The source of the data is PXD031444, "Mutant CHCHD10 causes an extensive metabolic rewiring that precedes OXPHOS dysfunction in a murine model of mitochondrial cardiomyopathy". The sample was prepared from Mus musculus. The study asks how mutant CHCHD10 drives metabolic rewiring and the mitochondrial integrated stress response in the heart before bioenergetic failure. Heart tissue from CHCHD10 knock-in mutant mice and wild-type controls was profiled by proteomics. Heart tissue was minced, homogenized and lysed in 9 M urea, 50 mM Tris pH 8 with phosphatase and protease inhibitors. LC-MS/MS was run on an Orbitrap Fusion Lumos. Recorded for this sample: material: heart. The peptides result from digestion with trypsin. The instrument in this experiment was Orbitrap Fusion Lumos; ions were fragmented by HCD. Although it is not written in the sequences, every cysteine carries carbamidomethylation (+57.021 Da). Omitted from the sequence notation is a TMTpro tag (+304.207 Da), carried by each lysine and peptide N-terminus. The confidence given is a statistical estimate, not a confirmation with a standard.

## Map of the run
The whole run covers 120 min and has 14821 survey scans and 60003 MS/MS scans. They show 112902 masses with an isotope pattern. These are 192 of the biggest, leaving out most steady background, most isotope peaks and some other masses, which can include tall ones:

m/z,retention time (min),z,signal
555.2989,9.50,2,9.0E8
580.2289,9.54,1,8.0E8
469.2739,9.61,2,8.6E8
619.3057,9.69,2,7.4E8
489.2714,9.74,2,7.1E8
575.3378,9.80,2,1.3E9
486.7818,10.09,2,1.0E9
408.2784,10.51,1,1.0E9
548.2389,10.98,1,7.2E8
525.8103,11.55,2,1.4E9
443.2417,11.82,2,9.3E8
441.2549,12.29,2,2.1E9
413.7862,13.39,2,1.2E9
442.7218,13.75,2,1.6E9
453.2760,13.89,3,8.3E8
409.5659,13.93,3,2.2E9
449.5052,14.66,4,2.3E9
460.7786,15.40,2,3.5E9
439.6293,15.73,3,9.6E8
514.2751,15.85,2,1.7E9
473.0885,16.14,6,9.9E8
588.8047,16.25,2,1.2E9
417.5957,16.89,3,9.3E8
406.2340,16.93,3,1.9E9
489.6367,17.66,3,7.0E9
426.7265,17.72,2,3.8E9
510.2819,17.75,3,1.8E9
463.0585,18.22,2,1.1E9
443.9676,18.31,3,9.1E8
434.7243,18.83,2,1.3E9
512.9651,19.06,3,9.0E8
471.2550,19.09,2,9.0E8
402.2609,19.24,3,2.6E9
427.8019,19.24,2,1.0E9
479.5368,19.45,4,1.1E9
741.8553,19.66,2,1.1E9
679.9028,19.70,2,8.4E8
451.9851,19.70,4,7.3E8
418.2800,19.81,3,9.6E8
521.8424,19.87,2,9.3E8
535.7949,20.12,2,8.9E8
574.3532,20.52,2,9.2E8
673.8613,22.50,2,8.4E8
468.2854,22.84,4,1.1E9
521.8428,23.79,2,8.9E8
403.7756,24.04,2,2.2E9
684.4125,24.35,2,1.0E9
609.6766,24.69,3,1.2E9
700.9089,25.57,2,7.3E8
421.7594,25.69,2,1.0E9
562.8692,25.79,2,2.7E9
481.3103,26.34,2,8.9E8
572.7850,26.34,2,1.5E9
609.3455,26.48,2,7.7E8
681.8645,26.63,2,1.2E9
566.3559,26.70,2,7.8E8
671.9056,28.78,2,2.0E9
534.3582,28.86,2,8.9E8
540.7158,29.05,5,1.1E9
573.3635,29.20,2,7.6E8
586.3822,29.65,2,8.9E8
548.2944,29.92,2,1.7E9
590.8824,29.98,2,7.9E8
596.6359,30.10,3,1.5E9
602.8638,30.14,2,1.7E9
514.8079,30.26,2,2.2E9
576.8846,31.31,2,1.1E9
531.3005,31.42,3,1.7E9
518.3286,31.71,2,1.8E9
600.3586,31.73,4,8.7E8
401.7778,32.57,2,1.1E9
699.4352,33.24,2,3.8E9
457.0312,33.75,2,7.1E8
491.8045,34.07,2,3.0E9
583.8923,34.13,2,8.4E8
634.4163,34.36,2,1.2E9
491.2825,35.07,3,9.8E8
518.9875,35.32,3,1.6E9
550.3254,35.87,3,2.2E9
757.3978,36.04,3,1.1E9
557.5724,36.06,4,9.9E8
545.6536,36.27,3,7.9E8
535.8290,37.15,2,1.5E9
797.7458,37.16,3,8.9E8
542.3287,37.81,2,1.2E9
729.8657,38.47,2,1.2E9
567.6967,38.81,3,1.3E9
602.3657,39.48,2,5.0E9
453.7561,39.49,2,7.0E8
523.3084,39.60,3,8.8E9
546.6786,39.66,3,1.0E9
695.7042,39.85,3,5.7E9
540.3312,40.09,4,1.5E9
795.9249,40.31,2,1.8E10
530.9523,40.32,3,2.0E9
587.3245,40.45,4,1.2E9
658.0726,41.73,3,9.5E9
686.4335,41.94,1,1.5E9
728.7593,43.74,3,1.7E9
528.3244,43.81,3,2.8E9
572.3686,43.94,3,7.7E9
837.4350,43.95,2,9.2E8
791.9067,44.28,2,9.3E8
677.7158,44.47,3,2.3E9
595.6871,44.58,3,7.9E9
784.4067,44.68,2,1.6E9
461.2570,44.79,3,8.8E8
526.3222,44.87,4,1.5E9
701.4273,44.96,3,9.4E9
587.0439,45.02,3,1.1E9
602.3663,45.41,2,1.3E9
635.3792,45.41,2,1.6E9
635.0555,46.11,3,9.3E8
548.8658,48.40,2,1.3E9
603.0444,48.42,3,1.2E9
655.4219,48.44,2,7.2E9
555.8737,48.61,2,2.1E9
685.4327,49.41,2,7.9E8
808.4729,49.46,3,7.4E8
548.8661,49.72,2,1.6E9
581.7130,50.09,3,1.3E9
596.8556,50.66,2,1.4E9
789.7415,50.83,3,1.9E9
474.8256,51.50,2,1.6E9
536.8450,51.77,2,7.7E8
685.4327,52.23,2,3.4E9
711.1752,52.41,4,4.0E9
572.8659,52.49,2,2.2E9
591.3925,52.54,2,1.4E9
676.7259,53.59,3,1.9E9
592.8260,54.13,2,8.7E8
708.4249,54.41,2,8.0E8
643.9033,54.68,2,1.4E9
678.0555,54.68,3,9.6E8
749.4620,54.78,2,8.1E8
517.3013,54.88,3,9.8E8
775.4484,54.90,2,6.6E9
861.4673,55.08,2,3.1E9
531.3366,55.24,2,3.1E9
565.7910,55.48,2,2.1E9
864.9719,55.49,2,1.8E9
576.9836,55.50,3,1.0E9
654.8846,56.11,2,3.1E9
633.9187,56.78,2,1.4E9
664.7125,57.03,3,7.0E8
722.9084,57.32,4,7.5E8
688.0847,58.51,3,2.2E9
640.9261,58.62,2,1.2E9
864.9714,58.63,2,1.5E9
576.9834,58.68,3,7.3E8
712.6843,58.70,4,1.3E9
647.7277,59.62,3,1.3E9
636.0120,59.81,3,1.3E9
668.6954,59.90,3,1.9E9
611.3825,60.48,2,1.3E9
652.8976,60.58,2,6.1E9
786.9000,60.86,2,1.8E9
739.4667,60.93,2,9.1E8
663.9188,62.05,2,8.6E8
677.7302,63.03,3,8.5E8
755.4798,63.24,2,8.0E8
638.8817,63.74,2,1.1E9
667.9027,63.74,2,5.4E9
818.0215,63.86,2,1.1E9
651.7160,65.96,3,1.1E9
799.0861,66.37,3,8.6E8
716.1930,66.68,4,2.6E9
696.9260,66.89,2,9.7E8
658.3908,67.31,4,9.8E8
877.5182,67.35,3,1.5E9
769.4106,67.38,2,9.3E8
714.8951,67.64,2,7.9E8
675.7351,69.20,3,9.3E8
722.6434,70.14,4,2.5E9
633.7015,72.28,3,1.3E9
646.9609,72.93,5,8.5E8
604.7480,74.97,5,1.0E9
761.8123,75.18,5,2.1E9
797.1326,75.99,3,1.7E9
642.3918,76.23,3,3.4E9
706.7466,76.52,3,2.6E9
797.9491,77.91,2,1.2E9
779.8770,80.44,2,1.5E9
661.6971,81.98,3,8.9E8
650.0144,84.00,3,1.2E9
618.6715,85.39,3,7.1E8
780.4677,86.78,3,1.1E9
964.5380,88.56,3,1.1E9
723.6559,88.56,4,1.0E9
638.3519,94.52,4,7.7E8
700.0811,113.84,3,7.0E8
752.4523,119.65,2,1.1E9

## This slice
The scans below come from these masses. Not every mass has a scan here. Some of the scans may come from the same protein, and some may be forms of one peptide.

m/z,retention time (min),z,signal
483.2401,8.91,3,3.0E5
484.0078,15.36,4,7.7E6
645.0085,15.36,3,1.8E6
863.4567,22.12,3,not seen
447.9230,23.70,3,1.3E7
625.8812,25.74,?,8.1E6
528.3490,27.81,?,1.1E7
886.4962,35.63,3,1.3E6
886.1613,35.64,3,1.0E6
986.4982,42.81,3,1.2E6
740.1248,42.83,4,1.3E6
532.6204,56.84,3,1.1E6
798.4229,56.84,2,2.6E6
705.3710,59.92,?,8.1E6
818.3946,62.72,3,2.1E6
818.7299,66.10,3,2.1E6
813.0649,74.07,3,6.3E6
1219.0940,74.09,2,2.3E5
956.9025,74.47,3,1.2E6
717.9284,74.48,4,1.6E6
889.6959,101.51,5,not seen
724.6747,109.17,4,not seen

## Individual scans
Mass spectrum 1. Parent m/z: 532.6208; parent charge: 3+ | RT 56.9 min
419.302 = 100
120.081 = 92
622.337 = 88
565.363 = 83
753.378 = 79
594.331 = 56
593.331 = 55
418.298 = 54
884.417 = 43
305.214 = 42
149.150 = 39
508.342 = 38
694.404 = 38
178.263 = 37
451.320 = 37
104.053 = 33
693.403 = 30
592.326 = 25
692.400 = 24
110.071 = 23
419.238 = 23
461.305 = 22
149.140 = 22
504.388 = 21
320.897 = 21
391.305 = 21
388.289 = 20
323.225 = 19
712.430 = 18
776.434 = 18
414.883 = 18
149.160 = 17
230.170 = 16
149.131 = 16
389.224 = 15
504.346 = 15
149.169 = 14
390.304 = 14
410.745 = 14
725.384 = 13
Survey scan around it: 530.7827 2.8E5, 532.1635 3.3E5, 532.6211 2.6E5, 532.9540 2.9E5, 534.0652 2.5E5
Interpreted peaks:
imm M	104.053
imm F	120.081
whole tag	305.214
y1	451.320
y2	508.342
y3	565.363
b3	622.337
y4	712.430
a4	725.384
b4	753.378
b5	884.417
Candidates:
1) TTDMMFGGK, 99%

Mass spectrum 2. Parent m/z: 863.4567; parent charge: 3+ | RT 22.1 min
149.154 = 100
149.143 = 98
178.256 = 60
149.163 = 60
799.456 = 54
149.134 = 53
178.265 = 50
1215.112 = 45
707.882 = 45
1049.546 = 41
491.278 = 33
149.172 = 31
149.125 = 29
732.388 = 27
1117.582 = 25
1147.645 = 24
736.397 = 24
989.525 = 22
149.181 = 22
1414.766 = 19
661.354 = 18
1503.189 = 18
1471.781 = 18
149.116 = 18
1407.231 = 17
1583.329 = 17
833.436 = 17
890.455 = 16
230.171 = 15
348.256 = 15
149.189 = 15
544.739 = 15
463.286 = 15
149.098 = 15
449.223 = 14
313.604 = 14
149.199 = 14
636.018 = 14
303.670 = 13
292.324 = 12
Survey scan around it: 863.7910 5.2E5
Interpreted peaks:
a2	463.286
b2	491.278
b4	661.354
y11²⁺	707.882
b5	732.388
y12²⁺	736.397
b6	833.436
b7	890.455
b8	989.525
y19²⁺	1049.546
b9	1117.582
y8	1147.645
y11	1414.766
y12	1471.781
Candidates:
1) GEP(ox)GATGVQGPP(ox)GPAGEEGKR, 35%

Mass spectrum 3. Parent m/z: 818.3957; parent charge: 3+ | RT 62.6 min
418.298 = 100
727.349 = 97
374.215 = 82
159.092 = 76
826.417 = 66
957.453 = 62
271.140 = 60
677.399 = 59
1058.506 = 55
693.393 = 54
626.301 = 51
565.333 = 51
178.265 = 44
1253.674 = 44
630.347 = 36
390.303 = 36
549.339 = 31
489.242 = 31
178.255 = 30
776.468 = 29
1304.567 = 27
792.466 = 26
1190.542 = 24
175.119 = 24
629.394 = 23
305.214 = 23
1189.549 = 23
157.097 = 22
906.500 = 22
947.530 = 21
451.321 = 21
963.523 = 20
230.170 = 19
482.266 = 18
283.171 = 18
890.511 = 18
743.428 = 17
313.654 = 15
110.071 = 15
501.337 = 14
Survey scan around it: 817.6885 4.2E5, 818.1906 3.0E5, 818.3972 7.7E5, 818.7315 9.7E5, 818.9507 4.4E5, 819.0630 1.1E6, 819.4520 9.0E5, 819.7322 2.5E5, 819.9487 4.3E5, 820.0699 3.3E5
Interpreted peaks:
imm H	110.071
imm W	159.092
y1	175.119
int(VNG)	271.140
whole tag	305.214
y5²⁺	313.654
y3	374.215
a1	390.303
b1	418.298
y4	489.242
b2-CH4SO	501.337
b2	565.333
y5	626.301
b3-CH4SO	629.394
b3	693.393
y6	727.349
b4	792.466
y7	826.417
b5	906.500
y8	957.453
b6	963.523
y9	1058.506
y10	1189.549
y10 M+1	1190.542
y11	1304.567
Candidates:
1) IM(ox)QVNGWDMTMVTHDQAR, 99%

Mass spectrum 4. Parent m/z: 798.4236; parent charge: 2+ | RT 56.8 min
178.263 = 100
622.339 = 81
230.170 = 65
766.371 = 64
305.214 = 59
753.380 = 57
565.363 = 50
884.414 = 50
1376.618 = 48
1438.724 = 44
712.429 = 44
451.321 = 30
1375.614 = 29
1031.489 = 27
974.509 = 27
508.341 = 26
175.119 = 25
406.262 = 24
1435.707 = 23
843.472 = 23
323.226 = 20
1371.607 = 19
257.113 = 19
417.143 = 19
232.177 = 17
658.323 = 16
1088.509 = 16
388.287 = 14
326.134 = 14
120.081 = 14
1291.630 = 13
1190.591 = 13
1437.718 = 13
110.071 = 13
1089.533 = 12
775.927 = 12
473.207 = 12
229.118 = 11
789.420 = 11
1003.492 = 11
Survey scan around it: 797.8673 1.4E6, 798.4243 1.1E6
The same neutral mass as scan 1, at another charge and at about the same time. The peaks in common include scan 1's b3, b4, b5, y1, y2, y3 and y4.
Interpreted peaks:
imm F	120.081
whole tag	305.214
b1	406.262
y1	451.321
y2	508.341
y3	565.363
b3	622.339
y4	712.429
b4	753.380
precursor-H2O²⁺	789.420
y5	843.472
b5	884.414
y6	974.509
a6	1003.492
b6	1031.489
b7	1088.509
y7	1089.533
y8	1190.591
Candidates:
1) TTDMMFGGK, 99%

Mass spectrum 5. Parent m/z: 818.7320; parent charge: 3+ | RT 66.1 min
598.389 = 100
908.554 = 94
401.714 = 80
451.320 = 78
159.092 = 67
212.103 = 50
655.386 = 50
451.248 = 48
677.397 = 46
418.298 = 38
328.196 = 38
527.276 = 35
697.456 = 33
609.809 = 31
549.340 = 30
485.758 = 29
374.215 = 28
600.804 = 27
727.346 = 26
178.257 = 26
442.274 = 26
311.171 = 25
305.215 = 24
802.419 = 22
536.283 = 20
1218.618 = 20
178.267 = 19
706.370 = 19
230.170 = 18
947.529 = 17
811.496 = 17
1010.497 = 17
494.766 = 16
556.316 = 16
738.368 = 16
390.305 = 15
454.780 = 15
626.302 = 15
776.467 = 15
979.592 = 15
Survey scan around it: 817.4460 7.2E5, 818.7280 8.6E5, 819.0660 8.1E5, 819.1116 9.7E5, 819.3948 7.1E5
Interpreted peaks:
imm W	159.092
whole tag	305.215
y3	374.215
a1	390.305
b1	418.298
b2	549.340
y5	626.302
b3	677.397
y6	727.346
b4	776.467
b6	947.529
y9-CH4SO	1010.497
Candidates:
1) IMQVNGWDMTM(ox)VTHDQAR as its M+1 isotope, 40%
2) IMQVNGWDM(ox)TMVTHDQAR as its M+1 isotope, 40%
3) IMQVNGW(ox)DMTMVTHDQAR as its M+1 isotope, 5%

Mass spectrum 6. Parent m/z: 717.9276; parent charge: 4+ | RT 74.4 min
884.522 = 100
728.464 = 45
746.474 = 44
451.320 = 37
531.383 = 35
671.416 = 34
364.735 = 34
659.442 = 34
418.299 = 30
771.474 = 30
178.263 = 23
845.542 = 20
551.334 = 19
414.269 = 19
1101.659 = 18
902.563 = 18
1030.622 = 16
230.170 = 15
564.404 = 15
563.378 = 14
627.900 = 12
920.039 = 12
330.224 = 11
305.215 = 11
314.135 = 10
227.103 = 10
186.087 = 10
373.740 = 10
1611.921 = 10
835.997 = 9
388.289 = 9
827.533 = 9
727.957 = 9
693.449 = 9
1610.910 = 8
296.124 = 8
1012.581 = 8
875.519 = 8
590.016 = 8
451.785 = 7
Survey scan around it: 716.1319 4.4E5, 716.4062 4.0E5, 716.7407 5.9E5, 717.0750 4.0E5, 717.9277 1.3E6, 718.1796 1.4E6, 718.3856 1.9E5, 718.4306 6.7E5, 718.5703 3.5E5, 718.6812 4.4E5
Interpreted peaks:
int(GQ)	186.087
int(PE)	227.103
int(PES-H2O)	296.124
whole tag	305.215
int(PES)	314.135
b1	418.299
y1	451.320
b2	531.383
y4²⁺	563.378
y2	564.404
y10³⁺	590.016
y5²⁺	627.900
b3	659.442
y6²⁺	671.416
y3	693.449
y7²⁺	727.957
b4-H2O	728.464
b4	746.474
y8²⁺	771.474
b5-H2O	827.533
y9²⁺	835.997
b5	845.542
y10-H2O²⁺	875.519
y10²⁺	884.522
b6	902.563
y11²⁺	920.039
y13²⁺	1012.581
b7	1030.622
b8	1101.659
Candidates:
1) LLQSVGQAPESISEKELK, 99%

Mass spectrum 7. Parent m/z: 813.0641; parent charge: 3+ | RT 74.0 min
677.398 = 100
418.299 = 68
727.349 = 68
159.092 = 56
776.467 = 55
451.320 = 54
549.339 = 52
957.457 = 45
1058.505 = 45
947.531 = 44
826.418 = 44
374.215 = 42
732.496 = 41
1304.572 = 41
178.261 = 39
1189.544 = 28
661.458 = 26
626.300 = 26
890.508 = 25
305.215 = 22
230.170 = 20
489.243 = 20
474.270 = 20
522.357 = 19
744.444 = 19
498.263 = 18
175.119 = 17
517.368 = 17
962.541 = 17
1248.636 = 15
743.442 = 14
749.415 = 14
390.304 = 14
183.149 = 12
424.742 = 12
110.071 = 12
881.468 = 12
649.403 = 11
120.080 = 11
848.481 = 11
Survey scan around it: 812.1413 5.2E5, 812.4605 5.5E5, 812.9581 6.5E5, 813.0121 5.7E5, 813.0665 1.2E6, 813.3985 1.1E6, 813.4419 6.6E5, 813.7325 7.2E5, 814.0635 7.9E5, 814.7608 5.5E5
Against scan 3, the neutral mass is about 15.99 Da lighter. The peaks in common include that scan's y4, y5, y6, y7, y8, y9, y10 and y11. Moved by the same mass: that scan's b2 to 549.339, b3 to 677.398, b4 to 776.467, b5 to 890.508, b6 to 947.531.
Interpreted peaks:
imm H	110.071
imm W	159.092
y1	175.119
whole tag	305.215
y3	374.215
a1	390.304
b1	418.299
y4	489.243
b2	549.339
y5	626.300
a3	649.403
b3	677.398
y6	727.349
b4	776.467
y7	826.418
b5	890.508
b6	947.531
y8	957.457
y9	1058.505
y10	1189.544
b8	1248.636
y11	1304.572
Candidates:
1) IMQVNGWDMTMVTHDQAR, 99%

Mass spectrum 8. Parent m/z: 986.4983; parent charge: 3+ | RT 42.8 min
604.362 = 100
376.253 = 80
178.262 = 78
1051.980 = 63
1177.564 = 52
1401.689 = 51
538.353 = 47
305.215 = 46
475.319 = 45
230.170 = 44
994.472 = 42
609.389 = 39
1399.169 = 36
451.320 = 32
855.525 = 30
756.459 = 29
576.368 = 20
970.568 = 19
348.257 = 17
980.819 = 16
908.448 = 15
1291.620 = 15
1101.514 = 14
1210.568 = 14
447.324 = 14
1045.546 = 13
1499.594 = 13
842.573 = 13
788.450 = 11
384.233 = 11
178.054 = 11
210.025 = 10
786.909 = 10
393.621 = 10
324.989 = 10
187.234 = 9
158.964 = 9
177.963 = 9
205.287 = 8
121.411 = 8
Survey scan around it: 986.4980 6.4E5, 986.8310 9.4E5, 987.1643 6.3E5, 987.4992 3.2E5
Interpreted peaks:
whole tag	305.215
a1	348.257
b1	376.253
a2	447.324
y1	451.320
b2	475.319
y2	538.353
a3	576.368
b3	604.362
y3	609.389
y4	756.459
b12²⁺	786.909
b5	788.450
y5	855.525
b14²⁺	908.448
y6	970.568
precursor-NH3³⁺	980.819
b16²⁺	994.472
b7	1045.546
b17²⁺	1051.980
b18²⁺	1101.514
y19²⁺	1177.564
b20²⁺	1210.568
y21²⁺	1291.620
Candidates:
1) AVEPSQENGAREENGDDVFASK, 99%

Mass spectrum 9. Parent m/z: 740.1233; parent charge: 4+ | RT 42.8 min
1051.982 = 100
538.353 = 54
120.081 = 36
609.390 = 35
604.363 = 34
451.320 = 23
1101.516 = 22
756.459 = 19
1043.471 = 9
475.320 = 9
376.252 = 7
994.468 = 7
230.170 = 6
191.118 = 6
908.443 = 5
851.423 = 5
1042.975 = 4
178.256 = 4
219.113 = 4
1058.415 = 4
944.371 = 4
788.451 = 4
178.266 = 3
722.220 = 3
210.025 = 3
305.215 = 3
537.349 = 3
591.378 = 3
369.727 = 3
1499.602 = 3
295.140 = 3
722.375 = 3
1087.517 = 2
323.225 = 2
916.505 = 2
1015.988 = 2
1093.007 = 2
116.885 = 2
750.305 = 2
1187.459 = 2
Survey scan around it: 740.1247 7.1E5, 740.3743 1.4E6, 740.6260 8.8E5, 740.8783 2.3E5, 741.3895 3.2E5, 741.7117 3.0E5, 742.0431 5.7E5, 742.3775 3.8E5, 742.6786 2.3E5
Same neutral mass as scan 8, at another charge and at about the same time. Shared peaks include scan 8's b14²⁺, b16²⁺, b17²⁺, b18²⁺, y1, y2, y3 and y4.
Interpreted peaks:
imm F	120.081
int(FA-CO)	191.118
int(FA)	219.113
whole tag	305.215
y4-H2O²⁺	369.727
b1	376.252
y1	451.320
b2	475.320
y2	538.353
y3-H2O	591.378
b3	604.363
y3	609.390
b11²⁺	722.375
y4	756.459
b5	788.451
b13²⁺	851.423
b14²⁺	908.443
b6	916.505
b16²⁺	994.468
b17-H2O²⁺	1042.975
b17-NH3²⁺	1043.471
b17²⁺	1051.982
b18-NH3²⁺	1093.007
b18²⁺	1101.516
Candidates:
1) AVEPSQENGAREENGDDVFASK, 99%

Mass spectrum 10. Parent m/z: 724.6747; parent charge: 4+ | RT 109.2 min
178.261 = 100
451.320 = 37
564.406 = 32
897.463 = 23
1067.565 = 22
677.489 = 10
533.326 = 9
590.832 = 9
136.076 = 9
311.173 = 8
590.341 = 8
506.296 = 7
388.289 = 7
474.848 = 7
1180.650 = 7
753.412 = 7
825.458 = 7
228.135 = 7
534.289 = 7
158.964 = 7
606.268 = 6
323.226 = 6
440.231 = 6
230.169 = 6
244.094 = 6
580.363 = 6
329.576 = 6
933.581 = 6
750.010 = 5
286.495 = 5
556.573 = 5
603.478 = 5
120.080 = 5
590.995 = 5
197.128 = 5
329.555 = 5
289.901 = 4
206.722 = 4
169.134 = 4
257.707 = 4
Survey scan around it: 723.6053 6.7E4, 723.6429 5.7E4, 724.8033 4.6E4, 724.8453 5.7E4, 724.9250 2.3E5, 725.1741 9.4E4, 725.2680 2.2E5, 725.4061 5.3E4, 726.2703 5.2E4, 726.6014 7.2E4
Interpreted peaks:
imm Y	136.076
int(GIG)	228.135
int(PVN)	311.173
y1	451.320
b2	533.326
y2	564.406
b3	590.341
y3	677.489
b4	753.412
b6	897.463
b8	1067.565
b9	1180.650
Candidates:
1) EVGYSGIGLLLNEAPVNTSLIK, 90%

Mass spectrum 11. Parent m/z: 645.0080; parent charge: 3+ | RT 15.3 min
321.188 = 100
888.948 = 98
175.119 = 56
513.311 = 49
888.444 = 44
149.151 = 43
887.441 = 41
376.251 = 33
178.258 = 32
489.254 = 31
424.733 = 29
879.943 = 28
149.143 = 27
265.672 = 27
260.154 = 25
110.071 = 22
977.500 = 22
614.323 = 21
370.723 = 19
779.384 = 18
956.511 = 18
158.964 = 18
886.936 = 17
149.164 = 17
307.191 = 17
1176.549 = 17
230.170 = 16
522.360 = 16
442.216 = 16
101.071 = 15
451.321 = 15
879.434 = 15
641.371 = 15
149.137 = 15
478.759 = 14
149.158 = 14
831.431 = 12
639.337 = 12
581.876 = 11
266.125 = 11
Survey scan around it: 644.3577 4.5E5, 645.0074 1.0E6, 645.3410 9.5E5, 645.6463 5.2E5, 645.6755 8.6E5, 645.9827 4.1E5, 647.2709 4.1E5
Interpreted peaks:
imm Q	101.071
imm H	110.071
y1	175.119
y4²⁺	260.154
int(HQ)	266.125
b3²⁺	321.188
b4²⁺	370.723
b1	376.251
y7²⁺	424.733
b6²⁺	478.759
y8²⁺	489.254
b2	513.311
precursor-NH3³⁺	639.337
b3	641.371
y13²⁺	779.384
y7-NH3	831.431
b13²⁺	879.943
b6	956.511
y8	977.500
y10-NH3	1176.549
Candidates:
1) AHQVTDESLESTRR, 99%

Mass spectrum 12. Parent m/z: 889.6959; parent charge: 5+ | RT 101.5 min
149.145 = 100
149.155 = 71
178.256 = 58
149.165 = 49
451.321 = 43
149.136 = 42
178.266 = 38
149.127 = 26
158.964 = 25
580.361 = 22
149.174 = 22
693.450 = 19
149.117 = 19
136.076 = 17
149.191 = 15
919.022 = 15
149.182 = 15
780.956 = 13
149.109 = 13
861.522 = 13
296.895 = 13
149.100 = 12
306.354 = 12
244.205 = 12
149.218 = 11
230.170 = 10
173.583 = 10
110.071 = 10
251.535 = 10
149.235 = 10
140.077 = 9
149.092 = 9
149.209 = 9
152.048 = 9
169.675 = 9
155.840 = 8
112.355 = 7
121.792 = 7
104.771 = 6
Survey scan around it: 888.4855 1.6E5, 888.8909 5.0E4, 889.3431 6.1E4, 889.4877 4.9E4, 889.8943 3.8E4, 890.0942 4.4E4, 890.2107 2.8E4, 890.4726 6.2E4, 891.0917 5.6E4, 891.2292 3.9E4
Interpreted peaks: none made
Candidates: unknown

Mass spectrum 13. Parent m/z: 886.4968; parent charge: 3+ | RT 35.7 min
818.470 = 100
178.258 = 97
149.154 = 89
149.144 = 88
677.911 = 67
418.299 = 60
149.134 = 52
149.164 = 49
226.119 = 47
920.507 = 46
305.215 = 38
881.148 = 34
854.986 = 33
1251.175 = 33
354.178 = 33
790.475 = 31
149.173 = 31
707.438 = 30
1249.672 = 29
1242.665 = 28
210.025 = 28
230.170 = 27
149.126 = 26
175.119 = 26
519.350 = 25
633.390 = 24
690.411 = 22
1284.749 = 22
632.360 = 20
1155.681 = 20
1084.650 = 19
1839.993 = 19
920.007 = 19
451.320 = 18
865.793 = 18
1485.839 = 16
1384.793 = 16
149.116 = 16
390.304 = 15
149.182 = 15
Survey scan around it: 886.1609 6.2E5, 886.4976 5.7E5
Interpreted peaks:
y1	175.119
whole tag	305.215
int(QPQ)	354.178
a1	390.304
b1	418.299
b2	519.350
b3	633.390
b4	690.411
a5	790.475
b5	818.470
y15²⁺	920.007
y15²⁺ M+1	920.507
y7	1084.650
y8	1155.681
y11	1384.793
y12	1485.839
Candidates:
1) ITNGQPQQTTGAASGGYIKR as its M+1 isotope, 98%

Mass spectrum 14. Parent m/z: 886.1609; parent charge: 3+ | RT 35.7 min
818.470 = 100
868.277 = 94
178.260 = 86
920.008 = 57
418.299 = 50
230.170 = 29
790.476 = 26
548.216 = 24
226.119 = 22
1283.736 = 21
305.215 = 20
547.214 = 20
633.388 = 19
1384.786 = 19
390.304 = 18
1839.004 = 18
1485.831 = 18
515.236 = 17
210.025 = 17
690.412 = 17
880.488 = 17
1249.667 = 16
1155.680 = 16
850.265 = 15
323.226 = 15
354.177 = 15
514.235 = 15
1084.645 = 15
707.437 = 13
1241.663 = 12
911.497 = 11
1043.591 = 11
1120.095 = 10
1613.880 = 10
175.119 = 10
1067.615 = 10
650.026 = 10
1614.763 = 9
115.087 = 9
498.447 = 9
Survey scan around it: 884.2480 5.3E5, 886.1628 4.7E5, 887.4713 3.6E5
Interpreted peaks:
y1	175.119
int(QP)	226.119
whole tag	305.215
int(QPQ)	354.177
a1	390.304
b1	418.299
b3	633.388
b4	690.412
a5	790.476
b5	818.470
precursor-NH3³⁺	880.488
y15-NH3²⁺	911.497
y15²⁺	920.008
b7	1043.591
y7-NH3	1067.615
y7	1084.645
y19²⁺	1120.095
y8	1155.680
y10	1283.736
y11	1384.786
y12	1485.831
y13	1613.880
y15	1839.004
Candidates:
1) ITNGQPQQTTGAASGGYIKR, 99%

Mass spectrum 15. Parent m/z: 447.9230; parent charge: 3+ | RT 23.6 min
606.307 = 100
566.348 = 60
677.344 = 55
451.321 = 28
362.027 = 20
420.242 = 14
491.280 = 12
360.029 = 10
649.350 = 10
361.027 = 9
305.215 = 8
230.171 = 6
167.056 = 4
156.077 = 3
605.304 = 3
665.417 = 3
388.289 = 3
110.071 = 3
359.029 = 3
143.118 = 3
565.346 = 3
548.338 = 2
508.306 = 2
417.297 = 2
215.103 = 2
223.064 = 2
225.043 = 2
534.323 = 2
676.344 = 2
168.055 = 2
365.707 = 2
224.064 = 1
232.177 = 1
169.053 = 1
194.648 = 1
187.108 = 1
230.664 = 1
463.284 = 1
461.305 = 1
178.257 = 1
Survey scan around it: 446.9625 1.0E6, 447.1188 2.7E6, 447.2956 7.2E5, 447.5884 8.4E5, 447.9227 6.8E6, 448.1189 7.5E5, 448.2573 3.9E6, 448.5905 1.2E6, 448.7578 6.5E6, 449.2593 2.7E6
Interpreted peaks:
int(VD-CO)	187.108
int(VD)	215.103
whole tag	305.215
b1	420.242
y1	451.321
a2	463.284
b2	491.280
y2-H2O	548.338
y2	566.348
b3	606.307
a4	649.350
y3	665.417
b4	677.344
Candidates:
1) DADAVDK, 99%

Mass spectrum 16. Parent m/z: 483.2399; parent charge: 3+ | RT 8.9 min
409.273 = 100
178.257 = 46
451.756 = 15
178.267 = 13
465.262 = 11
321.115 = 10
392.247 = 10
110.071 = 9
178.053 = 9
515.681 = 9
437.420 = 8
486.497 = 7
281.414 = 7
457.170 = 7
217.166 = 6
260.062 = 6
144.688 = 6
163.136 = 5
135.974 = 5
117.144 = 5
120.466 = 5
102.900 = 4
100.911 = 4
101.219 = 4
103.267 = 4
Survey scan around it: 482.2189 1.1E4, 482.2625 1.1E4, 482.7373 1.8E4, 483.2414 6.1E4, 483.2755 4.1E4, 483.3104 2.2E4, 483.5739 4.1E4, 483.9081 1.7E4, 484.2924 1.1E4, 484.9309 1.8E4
Interpreted peaks: none made
Candidates: no confident match

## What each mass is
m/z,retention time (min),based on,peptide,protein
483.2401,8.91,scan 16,unlabelled,-
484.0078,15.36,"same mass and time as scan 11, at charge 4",AHQVTDESLESTRR,Snap23
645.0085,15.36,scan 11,AHQVTDESLESTRR,Snap23
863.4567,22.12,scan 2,GEP(ox)GATGVQGPP(ox)GPAGEEGKR (only a guess),"Col1a1, if the peptide is right"
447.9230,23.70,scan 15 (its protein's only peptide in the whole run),DADAVDK,S100a1 (rests on one peptide)
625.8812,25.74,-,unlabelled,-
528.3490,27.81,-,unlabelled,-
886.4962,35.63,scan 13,ITNGQPQQTTGAASGGYIKR as its M+1 isotope,Snap23
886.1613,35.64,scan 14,ITNGQPQQTTGAASGGYIKR,Snap23
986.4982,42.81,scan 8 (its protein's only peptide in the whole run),AVEPSQENGAREENGDDVFASK,Rcsd1 (rests on one peptide)
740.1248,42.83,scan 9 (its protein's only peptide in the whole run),AVEPSQENGAREENGDDVFASK,Rcsd1 (rests on one peptide)
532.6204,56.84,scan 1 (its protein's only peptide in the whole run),TTDMMFGGK,Ahcyl2 (rests on one peptide)
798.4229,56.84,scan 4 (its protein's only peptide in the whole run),TTDMMFGGK,Ahcyl2 (rests on one peptide)
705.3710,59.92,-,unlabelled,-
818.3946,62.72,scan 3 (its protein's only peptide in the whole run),IM(ox)QVNGWDMTMVTHDQAR,Tax1bp3 (rests on one peptide)
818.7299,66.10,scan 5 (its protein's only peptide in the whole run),IMQVNGWDMTM(ox)VTHDQAR as its M+1 isotope (site uncertain),Tax1bp3 (rests on one peptide)
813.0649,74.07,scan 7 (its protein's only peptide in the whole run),IMQVNGWDMTMVTHDQAR,Tax1bp3 (rests on one peptide)
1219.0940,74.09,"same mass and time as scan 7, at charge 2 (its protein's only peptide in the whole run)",IMQVNGWDMTMVTHDQAR,Tax1bp3 (rests on one peptide)
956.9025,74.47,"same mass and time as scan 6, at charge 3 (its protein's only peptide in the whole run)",LLQSVGQAPESISEKELK,Nae1 (rests on one peptide)
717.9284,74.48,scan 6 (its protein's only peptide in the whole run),LLQSVGQAPESISEKELK,Nae1 (rests on one peptide)
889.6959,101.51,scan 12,unlabelled,-
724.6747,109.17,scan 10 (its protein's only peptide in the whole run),EVGYSGIGLLLNEAPVNTSLIK,Nbeal1 (rests on one peptide)

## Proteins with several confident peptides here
- Scans 11, 13 and 14: 2 peptides of Synaptosomal-associated protein 23 (Snap23, O09044). These scans cover residues 13-26 and 122-141 of its 210 residues.